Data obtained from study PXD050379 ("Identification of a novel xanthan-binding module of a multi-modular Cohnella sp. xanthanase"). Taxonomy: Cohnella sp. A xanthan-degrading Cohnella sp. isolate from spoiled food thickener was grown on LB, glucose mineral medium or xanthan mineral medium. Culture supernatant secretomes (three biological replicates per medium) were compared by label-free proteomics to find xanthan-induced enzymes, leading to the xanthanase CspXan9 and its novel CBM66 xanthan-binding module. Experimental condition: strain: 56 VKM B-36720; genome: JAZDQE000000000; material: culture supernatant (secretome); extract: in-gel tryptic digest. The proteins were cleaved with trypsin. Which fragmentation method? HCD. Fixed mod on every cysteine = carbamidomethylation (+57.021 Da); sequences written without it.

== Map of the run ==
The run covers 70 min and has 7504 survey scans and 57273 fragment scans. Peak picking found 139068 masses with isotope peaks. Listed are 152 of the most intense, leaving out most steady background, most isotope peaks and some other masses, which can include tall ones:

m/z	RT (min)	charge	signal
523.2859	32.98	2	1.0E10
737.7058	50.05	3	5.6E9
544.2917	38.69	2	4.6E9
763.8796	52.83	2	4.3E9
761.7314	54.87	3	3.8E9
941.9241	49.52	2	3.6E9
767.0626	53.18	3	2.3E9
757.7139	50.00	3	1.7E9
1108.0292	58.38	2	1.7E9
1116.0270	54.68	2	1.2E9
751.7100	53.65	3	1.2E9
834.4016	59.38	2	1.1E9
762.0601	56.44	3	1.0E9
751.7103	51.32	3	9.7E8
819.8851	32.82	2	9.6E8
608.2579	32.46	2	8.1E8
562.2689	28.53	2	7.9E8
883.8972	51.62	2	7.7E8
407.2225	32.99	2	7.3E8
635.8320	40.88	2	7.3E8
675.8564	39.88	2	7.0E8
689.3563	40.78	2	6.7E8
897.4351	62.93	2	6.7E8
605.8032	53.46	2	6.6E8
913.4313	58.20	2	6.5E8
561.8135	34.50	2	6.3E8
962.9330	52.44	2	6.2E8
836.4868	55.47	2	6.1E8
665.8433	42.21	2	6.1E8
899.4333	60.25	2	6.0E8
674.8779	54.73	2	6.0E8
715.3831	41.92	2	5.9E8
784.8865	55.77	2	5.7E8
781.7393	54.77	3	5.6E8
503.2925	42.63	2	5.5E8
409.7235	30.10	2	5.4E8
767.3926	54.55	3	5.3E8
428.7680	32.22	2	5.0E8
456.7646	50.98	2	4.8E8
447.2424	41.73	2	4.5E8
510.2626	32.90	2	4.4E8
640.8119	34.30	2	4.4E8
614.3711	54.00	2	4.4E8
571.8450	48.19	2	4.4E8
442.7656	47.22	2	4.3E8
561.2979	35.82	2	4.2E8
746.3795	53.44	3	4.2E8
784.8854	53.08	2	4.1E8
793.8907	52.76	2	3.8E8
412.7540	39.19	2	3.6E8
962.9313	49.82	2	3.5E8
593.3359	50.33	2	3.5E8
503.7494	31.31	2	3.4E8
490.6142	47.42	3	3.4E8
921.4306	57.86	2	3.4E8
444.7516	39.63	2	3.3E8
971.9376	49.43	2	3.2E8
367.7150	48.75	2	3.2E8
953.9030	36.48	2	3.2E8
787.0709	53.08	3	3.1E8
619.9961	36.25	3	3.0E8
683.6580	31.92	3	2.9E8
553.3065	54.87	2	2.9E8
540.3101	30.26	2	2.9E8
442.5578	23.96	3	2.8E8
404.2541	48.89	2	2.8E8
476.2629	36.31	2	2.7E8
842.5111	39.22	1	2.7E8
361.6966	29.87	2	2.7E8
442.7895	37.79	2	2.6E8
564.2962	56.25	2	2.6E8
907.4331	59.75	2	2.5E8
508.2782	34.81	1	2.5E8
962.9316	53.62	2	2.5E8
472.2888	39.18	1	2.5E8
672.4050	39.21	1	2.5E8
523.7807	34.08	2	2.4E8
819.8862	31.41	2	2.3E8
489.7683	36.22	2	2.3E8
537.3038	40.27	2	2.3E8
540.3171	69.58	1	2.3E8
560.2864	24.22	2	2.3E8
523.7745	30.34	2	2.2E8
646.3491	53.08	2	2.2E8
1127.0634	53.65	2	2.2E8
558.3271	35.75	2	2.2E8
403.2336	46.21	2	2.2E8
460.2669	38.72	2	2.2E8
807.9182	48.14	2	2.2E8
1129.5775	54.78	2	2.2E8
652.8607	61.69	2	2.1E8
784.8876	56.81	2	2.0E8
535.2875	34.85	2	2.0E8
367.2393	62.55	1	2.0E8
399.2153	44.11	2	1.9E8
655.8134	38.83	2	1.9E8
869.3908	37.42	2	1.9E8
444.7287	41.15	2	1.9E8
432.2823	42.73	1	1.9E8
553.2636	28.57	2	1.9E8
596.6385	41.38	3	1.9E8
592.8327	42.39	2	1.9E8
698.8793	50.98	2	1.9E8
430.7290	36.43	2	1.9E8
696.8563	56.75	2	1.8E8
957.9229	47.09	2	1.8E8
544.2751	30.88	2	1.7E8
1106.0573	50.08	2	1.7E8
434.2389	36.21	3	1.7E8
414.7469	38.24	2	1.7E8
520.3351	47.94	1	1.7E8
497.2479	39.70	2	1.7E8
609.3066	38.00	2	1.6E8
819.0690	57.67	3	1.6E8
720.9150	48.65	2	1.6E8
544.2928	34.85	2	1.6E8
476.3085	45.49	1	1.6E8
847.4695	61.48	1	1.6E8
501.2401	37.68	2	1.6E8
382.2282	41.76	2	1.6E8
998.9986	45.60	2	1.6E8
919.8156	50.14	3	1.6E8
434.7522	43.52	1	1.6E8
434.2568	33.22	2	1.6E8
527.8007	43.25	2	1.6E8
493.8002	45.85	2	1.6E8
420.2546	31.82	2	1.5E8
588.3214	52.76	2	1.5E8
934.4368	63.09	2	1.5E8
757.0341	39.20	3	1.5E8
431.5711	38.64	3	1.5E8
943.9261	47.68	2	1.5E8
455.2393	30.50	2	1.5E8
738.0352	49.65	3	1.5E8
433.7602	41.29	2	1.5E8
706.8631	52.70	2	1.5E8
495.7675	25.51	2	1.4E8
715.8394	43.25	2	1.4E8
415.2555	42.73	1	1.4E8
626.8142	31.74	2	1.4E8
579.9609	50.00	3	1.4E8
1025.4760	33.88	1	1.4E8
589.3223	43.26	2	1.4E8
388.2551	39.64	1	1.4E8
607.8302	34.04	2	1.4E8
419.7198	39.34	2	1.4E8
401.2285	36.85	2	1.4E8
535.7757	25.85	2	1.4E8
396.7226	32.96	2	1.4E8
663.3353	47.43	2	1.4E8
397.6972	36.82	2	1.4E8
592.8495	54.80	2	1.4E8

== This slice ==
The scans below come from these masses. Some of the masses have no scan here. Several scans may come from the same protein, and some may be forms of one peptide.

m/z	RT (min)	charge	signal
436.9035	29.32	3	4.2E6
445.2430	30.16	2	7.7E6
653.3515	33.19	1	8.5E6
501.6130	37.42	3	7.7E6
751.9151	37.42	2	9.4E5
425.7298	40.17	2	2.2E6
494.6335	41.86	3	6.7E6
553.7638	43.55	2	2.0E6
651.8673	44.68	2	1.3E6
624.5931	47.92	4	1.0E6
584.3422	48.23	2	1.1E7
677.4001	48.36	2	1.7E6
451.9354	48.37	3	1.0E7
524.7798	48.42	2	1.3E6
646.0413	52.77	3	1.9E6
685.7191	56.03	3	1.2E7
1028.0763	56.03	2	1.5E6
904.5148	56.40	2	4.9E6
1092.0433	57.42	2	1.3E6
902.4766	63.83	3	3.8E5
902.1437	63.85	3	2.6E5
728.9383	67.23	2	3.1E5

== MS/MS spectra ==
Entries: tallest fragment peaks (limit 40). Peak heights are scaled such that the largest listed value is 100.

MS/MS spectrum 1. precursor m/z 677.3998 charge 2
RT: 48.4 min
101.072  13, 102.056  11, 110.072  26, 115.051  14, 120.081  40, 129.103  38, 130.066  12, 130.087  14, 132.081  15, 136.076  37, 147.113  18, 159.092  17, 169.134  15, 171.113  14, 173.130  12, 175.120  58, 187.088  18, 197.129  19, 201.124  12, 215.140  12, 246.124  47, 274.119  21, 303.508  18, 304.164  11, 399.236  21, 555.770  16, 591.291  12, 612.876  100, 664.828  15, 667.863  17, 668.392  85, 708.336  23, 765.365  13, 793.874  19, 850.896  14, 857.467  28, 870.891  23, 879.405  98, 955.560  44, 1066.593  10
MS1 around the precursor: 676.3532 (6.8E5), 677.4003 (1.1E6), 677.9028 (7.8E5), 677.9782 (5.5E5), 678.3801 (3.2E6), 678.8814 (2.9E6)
Peak labels:
ion	m/z
y(1) +R	175.120
y(9)	955.560
y(11)++ +LR	612.876
b(3) +ELR	399.236
b(10)	1066.593
a(1)	102.056
a(2)	215.140
p-H2O++	668.392
Call: ELRPETGLLGIR
Probability correct: 90%

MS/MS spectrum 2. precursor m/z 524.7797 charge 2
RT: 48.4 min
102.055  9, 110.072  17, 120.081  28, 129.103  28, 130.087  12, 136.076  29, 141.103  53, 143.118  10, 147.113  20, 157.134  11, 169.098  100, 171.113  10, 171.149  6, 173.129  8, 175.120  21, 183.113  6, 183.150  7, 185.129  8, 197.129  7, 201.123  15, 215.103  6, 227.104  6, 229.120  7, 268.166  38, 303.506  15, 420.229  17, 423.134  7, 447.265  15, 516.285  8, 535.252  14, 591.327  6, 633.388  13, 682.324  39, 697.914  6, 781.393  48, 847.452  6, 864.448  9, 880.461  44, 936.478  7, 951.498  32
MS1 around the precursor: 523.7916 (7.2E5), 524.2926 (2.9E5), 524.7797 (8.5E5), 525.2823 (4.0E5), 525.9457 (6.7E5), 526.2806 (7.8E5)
Peak labels:
ion	m/z
y(1) +K	147.113
y(3) +CL	420.229
y(4) +D	535.252
y(5) +F	682.324
y(6) +V	781.393
y(7) +V	880.461
y(8) +A	951.498
b(2) +PA	169.098
b(3) +V	268.166
y(1)-H2O	129.103
y(1)-NH3	130.087
a(2)	141.103
internal AV-CO	143.118
internal AV	171.113
internal FDC	423.134
imm. F	120.081
Call: PAVVFDCLK
Probability correct: 99%

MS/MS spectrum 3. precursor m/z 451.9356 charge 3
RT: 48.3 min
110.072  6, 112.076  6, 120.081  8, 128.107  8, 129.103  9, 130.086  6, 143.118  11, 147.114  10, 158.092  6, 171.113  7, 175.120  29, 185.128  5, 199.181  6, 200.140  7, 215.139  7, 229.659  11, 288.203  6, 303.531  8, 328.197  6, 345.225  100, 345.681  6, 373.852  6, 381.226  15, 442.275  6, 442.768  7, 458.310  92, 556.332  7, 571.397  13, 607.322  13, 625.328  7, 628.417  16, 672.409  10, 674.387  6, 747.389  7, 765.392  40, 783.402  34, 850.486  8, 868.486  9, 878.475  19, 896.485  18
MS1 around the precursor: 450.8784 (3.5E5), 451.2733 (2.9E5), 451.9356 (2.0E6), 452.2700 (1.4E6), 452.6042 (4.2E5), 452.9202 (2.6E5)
Peak labels:
ion	m/z
y(1) +R	175.120
y(2) +I	288.203
y(3) +G	345.225
y(4) +L	458.310
y(4)++	229.659
y(5) +L	571.397
y(6) +G	628.417
y(10)++	556.332
b(5)	625.328
b(7) +TG	783.402
b(8) +L	896.485
y(1)-NH3	158.092
y(3)-NH3	328.197
b(3)-H2O	381.226
b(5)-H2O	607.322
b(7)-H2O	765.392
b(8)-H2O	878.475
a(2)	215.139
a(8)	868.486
internal GL-CO	143.118
internal GL	171.113
Call: ELRPETGLLGIR
Probability correct: 99%

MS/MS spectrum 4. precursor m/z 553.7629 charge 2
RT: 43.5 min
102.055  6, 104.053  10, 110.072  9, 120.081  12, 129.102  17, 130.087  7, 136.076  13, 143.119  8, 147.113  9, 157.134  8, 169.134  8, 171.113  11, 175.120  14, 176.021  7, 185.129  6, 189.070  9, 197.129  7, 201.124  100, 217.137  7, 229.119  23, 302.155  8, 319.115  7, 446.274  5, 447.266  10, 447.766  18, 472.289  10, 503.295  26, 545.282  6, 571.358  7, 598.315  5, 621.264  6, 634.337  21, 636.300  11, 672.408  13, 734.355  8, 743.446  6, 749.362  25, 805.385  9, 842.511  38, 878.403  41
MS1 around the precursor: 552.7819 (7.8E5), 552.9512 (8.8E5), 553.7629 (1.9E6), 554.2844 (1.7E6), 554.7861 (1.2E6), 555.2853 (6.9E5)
Peak labels:
ion	m/z
y(1) +R	175.120
y(4) +GTL	446.274
y(5) +G	503.295
y(6) +M	634.337
y(7) +D	749.362
y(8) +E	878.403
b(2) +DI	229.119
a(2)	201.124
internal MG	189.070
imm. E	102.055
imm. M	104.053
Call: DIEDMGGTLR
Probability correct: 98%

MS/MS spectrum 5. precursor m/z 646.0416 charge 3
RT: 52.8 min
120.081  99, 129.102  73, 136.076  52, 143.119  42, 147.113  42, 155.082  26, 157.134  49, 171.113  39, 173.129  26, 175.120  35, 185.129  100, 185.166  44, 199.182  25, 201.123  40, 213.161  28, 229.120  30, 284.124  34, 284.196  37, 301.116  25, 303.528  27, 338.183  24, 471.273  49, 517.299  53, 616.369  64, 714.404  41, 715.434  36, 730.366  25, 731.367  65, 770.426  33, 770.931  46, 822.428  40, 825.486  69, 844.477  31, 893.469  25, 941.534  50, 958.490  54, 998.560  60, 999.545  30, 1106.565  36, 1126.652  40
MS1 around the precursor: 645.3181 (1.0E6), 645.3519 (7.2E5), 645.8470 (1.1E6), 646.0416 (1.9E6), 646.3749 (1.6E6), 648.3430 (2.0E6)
Peak labels:
ion	m/z
y(1) +K	147.113
y(5)	517.299
y(6) +V	616.369
y(7) +V	715.434
y(8) +E	844.477
y(9) +P	941.534
y(9)++	471.273
y(10) +G	998.560
b(9)	825.486
y(1)-H2O	129.102
internal GPE	284.124
internal IAV	284.196
internal AGDG	301.116
Call: KIAVIAGDGIGPEVVGEAIK
Probability correct: 90%

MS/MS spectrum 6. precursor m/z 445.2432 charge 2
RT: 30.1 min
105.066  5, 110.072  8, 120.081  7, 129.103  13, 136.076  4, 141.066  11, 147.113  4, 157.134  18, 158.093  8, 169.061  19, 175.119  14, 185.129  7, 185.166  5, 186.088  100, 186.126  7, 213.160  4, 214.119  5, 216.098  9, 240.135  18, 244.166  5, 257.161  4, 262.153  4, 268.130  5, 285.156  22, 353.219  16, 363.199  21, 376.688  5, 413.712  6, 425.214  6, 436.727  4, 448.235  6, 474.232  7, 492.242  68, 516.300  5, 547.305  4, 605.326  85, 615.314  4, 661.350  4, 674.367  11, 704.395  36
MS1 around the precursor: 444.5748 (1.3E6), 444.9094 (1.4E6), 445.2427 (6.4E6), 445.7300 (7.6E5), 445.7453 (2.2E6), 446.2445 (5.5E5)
Peak labels:
ion	m/z
y(1) +R	175.119
y(2) +S	262.153
y(3) +T	363.199
y(4) +E	492.242
y(5) +L	605.326
y(6) +V	704.395
b(2) +AN	186.088
b(3) +V	285.156
y(4)-H2O	474.232
b(2)-NH3	169.061
b(3)-NH3	268.130
a(2)	158.093
a(3)	257.161
p-NH3++	436.727
internal VL-CO	185.166
internal NV-CO	186.126
internal VL	213.160
internal NV	214.119
Call: ANVLETSR
Probability correct: 99%

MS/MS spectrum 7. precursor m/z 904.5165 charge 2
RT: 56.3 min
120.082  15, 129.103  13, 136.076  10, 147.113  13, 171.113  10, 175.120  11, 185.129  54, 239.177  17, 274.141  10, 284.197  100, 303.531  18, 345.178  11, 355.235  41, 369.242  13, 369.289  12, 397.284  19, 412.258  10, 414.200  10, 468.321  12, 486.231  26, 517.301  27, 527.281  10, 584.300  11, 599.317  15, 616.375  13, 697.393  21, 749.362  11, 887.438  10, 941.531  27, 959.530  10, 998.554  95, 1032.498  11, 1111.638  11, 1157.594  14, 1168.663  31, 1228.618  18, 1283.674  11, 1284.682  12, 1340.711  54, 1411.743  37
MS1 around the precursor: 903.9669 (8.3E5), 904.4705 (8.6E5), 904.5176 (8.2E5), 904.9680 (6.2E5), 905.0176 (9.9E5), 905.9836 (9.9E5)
Relative to scan 5, the neutral mass is about 128.08 Da lighter. Shared peaks include scan 5's y(1), y(5), y(6), y(9) and y(10). Shifted by that mass: that scan's b(9) to 697.393 (b(8) here).
Peak labels:
ion	m/z
y(1) +K	147.113
y(5)	517.301
y(6) +V	616.375
y(9) +PEV	941.531
y(10) +G	998.554
y(11) +I	1111.638
y(12) +G	1168.663
y(13) +D	1283.674
y(14) +G	1340.711
y(15) +A	1411.743
b(2) +IA	185.129
b(3) +V	284.197
b(4) +I	397.284
b(5) +A	468.321
b(8) +GDG	697.393
y(1)-H2O	129.103
a(4)	369.289
internal AV	171.113
internal AVIA	355.235
y(13) 13C	1284.682
Call: IAVIAGDGIGPEVVGEAIK
Probability correct: 99%

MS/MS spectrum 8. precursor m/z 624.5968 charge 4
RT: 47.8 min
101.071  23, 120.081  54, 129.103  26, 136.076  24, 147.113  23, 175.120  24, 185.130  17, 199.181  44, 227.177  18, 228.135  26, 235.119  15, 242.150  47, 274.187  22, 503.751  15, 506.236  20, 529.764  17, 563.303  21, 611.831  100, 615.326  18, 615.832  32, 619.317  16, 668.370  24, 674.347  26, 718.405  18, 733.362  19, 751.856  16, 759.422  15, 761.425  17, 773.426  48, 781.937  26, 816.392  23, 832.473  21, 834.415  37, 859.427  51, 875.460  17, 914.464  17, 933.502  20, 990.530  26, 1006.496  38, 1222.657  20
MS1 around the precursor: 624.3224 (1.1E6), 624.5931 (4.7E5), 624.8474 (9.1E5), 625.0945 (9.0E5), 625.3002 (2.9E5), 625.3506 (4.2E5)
Peak labels:
ion	m/z
y(1) +R	175.120
y(7)	875.460
y(9)++ +HI	563.303
y(10) +P	1222.657
y(10)++	611.831
y(11)++ +I	668.370
y(13)++ +QV	781.937
y(19)+++	718.405
b(4)	506.236
b(5) +L	619.317
b(7) +GG	733.362
b(8) +T	834.415
y(13)-NH3++	773.426
b(8)-H2O	816.392
internal VQ	228.135
internal PH	235.119
imm. Q	101.071
imm. Y	136.076
Call: RGEYLGGTVQVIPHITNEIKDR
Probability correct: 90%

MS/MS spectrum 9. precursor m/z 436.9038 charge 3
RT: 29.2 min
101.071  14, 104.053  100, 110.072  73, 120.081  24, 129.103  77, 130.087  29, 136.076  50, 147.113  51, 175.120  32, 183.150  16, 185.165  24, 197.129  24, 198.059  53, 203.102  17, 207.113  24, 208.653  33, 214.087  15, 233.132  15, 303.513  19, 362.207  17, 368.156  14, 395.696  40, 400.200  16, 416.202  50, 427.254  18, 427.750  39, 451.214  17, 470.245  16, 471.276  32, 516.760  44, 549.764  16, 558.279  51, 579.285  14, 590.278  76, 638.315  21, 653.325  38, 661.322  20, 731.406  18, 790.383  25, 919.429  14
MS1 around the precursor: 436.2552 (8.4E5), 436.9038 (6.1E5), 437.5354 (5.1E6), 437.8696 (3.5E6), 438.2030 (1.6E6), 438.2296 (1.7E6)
Peak labels:
ion	m/z
y(1) +R	175.120
y(3)++ +LK	208.653
y(6) +AED	731.406
y(8)++ +PL	471.276
b(3) +TEH	368.156
a(2)	203.102
imm. H	110.072
Call: TEHPLAEDLKR
Probability correct: 90%

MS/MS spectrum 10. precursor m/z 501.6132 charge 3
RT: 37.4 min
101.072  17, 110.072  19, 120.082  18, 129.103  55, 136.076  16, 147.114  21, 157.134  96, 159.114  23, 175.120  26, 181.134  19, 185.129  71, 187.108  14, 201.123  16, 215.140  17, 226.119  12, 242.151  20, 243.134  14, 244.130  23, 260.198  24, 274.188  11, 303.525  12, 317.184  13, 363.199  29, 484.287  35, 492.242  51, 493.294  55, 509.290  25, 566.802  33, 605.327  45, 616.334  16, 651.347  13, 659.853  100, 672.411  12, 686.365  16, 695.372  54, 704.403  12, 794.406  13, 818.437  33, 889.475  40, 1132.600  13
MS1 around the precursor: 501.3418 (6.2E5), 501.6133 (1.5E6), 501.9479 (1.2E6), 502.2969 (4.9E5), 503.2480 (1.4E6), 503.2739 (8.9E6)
Against scan 6, the neutral mass is about 613.35 Da heavier. Recurring here: scan 6's y(1), y(3), y(4), y(5) and y(6).
Peak labels:
ion	m/z
y(1) +R	175.120
y(3) +TS	363.199
y(4) +E	492.242
y(5) +L	605.327
y(6) +V	704.403
y(7) +N	818.437
y(8) +A	889.475
y(9)++ +K	509.290
y(10) +D	1132.600
y(10)++	566.802
y(11)++ +V	616.334
y(12)++ +S	659.853
y(13)++ +A	695.372
b(2) +LA	185.129
y(12)-NH3++	651.347
y(13)-H2O++	686.365
a(2)	157.134
internal SV-CO	159.114
internal SV	187.108
internal LE-CO	215.140
internal LE	243.134
internal DK	244.130
Call: LASVDKANVLETSR
Probability correct: 99%

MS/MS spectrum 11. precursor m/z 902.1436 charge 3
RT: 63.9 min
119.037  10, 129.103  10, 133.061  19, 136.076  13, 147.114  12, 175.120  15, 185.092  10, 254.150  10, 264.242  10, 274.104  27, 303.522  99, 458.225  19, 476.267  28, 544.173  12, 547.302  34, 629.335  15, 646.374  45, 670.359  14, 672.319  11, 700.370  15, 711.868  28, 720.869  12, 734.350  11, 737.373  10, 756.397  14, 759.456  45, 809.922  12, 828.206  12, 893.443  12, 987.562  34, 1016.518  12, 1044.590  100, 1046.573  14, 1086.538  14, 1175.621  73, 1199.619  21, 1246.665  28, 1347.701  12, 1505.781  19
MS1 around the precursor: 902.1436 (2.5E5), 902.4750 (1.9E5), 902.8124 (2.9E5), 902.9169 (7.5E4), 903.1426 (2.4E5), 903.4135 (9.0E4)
Peak labels:
ion	m/z
y(1) +R	175.120
y(4) +AMV	476.267
y(5) +A	547.302
y(6) +V	646.374
y(7) +I	759.456
y(9) +DL	987.562
y(10) +G	1044.590
y(11) +M	1175.621
y(12) +A	1246.665
y(13) +T	1347.701
y(15) +GT	1505.781
y(16)++ +I	809.922
b(3) +TGD	274.104
b(5) +IA	458.225
b(7) +VD	672.319
b(11)	1086.538
b(12) +I	1199.619
y(6)-NH3	629.335
b(14)-H2O++	670.359
b(15)-H2O++	720.869
b(16)-H2O++	756.397
Call: TGDIAVDKSQAIGTTAMGDLIVAAMVR
Probability correct: 99%

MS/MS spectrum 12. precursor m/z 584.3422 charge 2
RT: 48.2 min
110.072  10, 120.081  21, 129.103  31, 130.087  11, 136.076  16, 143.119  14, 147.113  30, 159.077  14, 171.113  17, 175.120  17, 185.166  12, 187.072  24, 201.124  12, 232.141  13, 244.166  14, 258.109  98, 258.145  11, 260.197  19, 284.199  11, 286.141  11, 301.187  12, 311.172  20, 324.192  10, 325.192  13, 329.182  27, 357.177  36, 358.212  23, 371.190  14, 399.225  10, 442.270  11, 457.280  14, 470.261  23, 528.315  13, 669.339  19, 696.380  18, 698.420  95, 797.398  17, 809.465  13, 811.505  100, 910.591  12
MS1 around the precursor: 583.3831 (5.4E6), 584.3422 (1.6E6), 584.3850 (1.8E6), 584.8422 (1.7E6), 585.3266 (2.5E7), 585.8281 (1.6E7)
Peak labels:
ion	m/z
y(1) +K	147.113
y(2) +P	244.166
y(3) +G	301.187
y(4) +G	358.212
y(5) +V	457.280
y(6) +A	528.315
y(8) +LG	698.420
y(9) +L	811.505
b(2) +AD	187.072
b(3) +A	258.109
b(4) +V	357.177
b(5) +L	470.261
y(1)-H2O	129.103
y(1)-NH3	130.087
a(2)	159.077
a(4)	329.182
a(5)	442.270
internal AV-CO	143.119
internal AV	171.113
internal AVL	284.199
internal DAV	286.141
internal VGGP	311.172
internal DAVL	399.225
Call: ADAVLLGAVGGPK
Probability correct: 99%

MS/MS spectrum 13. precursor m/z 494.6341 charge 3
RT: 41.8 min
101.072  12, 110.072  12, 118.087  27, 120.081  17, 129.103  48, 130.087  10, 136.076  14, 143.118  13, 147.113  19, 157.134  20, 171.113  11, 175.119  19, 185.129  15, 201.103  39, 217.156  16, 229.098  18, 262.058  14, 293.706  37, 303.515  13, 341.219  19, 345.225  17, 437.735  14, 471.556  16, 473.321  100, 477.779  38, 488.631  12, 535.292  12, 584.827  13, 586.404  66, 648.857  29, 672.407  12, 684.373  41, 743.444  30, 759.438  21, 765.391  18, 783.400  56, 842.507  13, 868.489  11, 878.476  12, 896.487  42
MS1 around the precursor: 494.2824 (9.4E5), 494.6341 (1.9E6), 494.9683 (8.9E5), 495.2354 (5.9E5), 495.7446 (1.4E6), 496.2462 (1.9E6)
Against scan 3, this peptide measures about 128.10 Da heavier. Recurring here: scan 3's b(7) and b(8). Shifted by that mass, divided by the ion's charge: that scan's y(3) to 473.321 (y(4) here), y(4) to 586.404 (y(5) here), y(4)++ to 293.706 (y(5)++ here).
Peak labels:
ion	m/z
y(1) +K	147.113
y(4) +GIR	473.321
y(5) +L	586.404
y(5)++	293.706
b(7)	783.400
b(8) +L	896.487
y(1)-H2O	129.103
y(1)-NH3	130.087
b(7)-H2O	765.391
b(8)-H2O	878.476
a(8)	868.489
p-H2O+++	488.631
internal GLLG	341.219
Call: ELRPETGLLGIRK
Probability correct: 90%

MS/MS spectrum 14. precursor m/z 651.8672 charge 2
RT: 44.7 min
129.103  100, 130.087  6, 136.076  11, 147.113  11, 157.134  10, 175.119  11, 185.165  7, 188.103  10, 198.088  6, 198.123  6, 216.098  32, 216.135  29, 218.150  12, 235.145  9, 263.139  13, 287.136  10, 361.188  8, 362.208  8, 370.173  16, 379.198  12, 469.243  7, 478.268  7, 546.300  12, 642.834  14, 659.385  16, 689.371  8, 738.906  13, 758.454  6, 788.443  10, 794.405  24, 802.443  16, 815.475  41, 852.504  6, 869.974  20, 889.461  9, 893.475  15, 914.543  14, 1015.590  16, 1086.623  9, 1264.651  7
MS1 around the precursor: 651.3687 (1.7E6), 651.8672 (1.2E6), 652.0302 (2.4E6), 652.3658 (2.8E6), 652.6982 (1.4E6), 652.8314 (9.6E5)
Peak labels:
ion	m/z
y(1) +R	175.119
y(5)	546.300
y(6) +I	659.385
y(7) +V	758.454
y(8) +G	815.475
y(9) +V	914.543
y(10) +T	1015.590
y(11) +A	1086.623
b(2) +NT	216.098
b(3) +A	287.136
b(2)-H2O	198.088
b(4)-H2O	370.173
b(5)-H2O	469.243
a(2)	188.103
Call: NTATVGVISGLNR isolated at M+1
Probability correct: 99%

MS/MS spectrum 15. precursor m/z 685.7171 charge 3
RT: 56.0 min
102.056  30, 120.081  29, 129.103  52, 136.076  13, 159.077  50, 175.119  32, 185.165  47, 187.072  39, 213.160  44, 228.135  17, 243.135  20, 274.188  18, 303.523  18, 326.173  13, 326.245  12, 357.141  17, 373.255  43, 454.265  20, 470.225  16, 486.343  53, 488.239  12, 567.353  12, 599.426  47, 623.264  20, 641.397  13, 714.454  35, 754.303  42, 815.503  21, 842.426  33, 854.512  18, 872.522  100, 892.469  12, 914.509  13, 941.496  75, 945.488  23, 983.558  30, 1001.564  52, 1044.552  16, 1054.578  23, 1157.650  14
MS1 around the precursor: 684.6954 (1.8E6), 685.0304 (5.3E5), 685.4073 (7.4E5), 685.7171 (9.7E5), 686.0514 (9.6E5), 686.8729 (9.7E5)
Peak labels:
ion	m/z
y(1) +R	175.119
y(2) +V	274.188
y(3) +V	373.255
y(4) +I	486.343
y(5) +L	599.426
y(6) +D	714.454
y(7) +T	815.503
y(8) +G	872.522
y(9) +E	1001.564
b(2) +DA	187.072
b(5) +STL	488.239
b(8) +KPE	842.426
b(9) +V	941.496
b(10) +L	1054.578
y(8)-H2O	854.512
y(9)-H2O	983.558
b(4)-H2O	357.141
b(5)-H2O	470.225
a(2)	159.077
internal VL-CO	185.165
internal VL	213.160
internal LE	243.135
internal PEV	326.173
internal LIV	326.245
internal KPEV	454.265
imm. E	102.056
Call: DASTLKPEVLEGTDLIVVR
Probability correct: 99%

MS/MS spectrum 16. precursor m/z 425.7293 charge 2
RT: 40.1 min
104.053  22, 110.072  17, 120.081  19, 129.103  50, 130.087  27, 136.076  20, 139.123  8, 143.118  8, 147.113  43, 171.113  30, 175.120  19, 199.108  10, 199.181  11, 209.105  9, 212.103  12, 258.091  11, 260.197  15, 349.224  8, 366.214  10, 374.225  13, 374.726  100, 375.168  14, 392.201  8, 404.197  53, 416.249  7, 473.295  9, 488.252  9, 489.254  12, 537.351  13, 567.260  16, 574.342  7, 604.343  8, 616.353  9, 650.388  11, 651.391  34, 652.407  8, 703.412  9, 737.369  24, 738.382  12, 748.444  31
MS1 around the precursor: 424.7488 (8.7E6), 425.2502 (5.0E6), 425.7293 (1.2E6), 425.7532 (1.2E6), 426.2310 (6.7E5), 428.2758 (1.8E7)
Peak labels:
ion	m/z
y(1) +K	147.113
y(3) +PC	404.197
y(4) +Y	567.260
y(6) +GL	737.369
b(2) +LG	171.113
y(1)-H2O	129.103
y(1)-NH3	130.087
a(2)	143.118
imm. Y	136.076
Call: LGLYPCK
Probability correct: 99%

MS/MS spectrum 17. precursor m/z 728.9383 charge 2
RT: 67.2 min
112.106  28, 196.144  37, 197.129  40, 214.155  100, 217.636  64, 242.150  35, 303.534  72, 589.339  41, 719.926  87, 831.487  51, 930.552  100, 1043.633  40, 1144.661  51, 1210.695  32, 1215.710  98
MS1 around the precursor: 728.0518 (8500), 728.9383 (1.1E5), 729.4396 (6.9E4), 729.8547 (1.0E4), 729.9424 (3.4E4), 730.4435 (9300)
Peak labels:
ion	m/z
y(7)	831.487
y(8) +V	930.552
y(9) +L	1043.633
y(10) +T	1144.661
y(11) +A	1215.710
b(2) +QI	242.150
a(2)	214.155
p-H2O++	719.926
Call: QIATLVELSELLK
Probability correct: 90%

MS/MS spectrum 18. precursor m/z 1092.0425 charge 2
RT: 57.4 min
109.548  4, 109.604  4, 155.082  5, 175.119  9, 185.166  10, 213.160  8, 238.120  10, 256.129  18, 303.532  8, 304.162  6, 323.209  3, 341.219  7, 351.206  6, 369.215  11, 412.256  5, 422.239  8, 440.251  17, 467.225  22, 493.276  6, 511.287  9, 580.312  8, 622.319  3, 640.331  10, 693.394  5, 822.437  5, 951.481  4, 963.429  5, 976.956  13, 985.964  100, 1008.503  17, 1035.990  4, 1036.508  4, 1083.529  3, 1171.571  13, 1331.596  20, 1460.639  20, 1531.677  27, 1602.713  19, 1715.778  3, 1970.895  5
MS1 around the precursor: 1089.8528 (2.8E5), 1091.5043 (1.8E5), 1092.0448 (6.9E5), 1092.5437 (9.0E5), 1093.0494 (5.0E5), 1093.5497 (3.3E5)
Peak labels:
ion	m/z
y(1) +R	175.119
y(2) +E	304.162
y(3) +Y	467.225
y(4) +I	580.312
y(5) +L	693.394
y(6) +E	822.437
y(7) +E	951.481
y(8) +G	1008.503
y(9) +Y	1171.571
y(10) +C	1331.596
y(11) +E	1460.639
y(12) +A	1531.677
y(13) +A	1602.713
y(17)++	985.964
b(2) +IV	213.160
y(17)-H2O++	976.956
a(2)	185.166
p-NH3++	1083.529
internal PG	155.082
internal PGT-H2O	238.120
internal PGT	256.129
internal PGTL	369.215
internal PGTLA	440.251
internal PGTLAA	511.287
Call: IVPGTLAAECYGEELIYER
Probability correct: 99%

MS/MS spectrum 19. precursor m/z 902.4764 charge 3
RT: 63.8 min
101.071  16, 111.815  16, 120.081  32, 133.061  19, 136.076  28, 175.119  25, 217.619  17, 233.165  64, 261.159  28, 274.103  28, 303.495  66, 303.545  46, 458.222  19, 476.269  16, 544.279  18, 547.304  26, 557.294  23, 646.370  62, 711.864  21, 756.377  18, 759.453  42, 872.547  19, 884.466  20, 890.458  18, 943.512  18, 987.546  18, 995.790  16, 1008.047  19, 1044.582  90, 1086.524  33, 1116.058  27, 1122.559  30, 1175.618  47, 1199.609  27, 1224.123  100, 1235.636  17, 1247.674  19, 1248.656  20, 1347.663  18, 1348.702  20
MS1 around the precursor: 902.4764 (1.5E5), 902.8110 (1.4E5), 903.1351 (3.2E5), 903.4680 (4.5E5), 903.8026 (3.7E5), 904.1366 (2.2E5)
Peak labels:
ion	m/z
y(1) +R	175.119
y(4) +AMV	476.269
y(5) +A	547.304
y(6) +V	646.370
y(7) +I	759.453
y(8) +L	872.547
y(10) +GD	1044.582
y(11) +M	1175.618
b(3) +TGD	274.103
b(5) +IA	458.222
b(6) +V	557.294
b(11)	1086.524
b(12) +I	1199.609
y(20)-H2O++	1008.047
b(16)-H2O++	756.377
imm. Q	101.071
Call: TGDIAVDKSQAIGTTAMGDLIVAAMVR isolated at M+1
Probability correct: 99%

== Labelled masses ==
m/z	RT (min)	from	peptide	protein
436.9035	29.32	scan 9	TEHPLAEDLKR	pyrG
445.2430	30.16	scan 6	ANVLETSR	leuB
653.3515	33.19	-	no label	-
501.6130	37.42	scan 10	LASVDKANVLETSR	leuB
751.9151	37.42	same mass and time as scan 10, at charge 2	LASVDKANVLETSR	leuB
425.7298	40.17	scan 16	LGLYPCK	pyrG
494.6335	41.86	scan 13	ELRPETGLLGIRK	leuB
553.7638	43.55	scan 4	DIEDMGGTLR	pyrG
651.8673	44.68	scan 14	NTATVGVISGLNR isolated at M+1	Trypsin-like peptidase domain-containing protein (A0ABT6TUB9)
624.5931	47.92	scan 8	RGEYLGGTVQVIPHITNEIKDR	pyrG
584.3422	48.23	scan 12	ADAVLLGAVGGPK	leuB
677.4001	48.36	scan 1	ELRPETGLLGIR	leuB
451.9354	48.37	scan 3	ELRPETGLLGIR	leuB
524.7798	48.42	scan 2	PAVVFDCLK	leuB
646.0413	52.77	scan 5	KIAVIAGDGIGPEVVGEAIK	leuB
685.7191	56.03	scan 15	DASTLKPEVLEGTDLIVVR	leuB
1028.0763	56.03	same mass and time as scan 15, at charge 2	DASTLKPEVLEGTDLIVVR	leuB
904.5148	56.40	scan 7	IAVIAGDGIGPEVVGEAIK	leuB
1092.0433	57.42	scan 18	IVPGTLAAECYGEELIYER	pyrG
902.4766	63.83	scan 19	TGDIAVDKSQAIGTTAMGDLIVAAMVR isolated at M+1	leuB
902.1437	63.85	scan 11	TGDIAVDKSQAIGTTAMGDLIVAAMVR	leuB
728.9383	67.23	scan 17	QIATLVELSELLK	Trypsin-like peptidase domain-containing protein (A0ABT6TUB9)

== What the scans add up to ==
- Scans 1, 2, 3, 5, 6, 7, 10, 11, 12, 13, 15 and 19: 10 peptides of 3-isopropylmalate dehydrogenase (leuB, A0ABT6TKA6, Cohnella hashimotonis). These scans cover residues 6-25, 68-80, 87-99, 109-136, 187-200 and 333-359 of its 359 residues.
- Scans 4, 8, 9, 16 and 18: 5 peptides of CTP synthase (pyrG, A0ABT6TRC5, Cohnella hashimotonis). These scans cover residues 104-125, 213-223 and 424-459 of its 535 residues.
- Scans 14 and 17: 2 peptides of Trypsin-like peptidase domain-containing protein (KB449_36150, A0ABT6TUB9, Cohnella hashimotonis). These scans cover residues 196-208 and 330-342 of its 373 residues.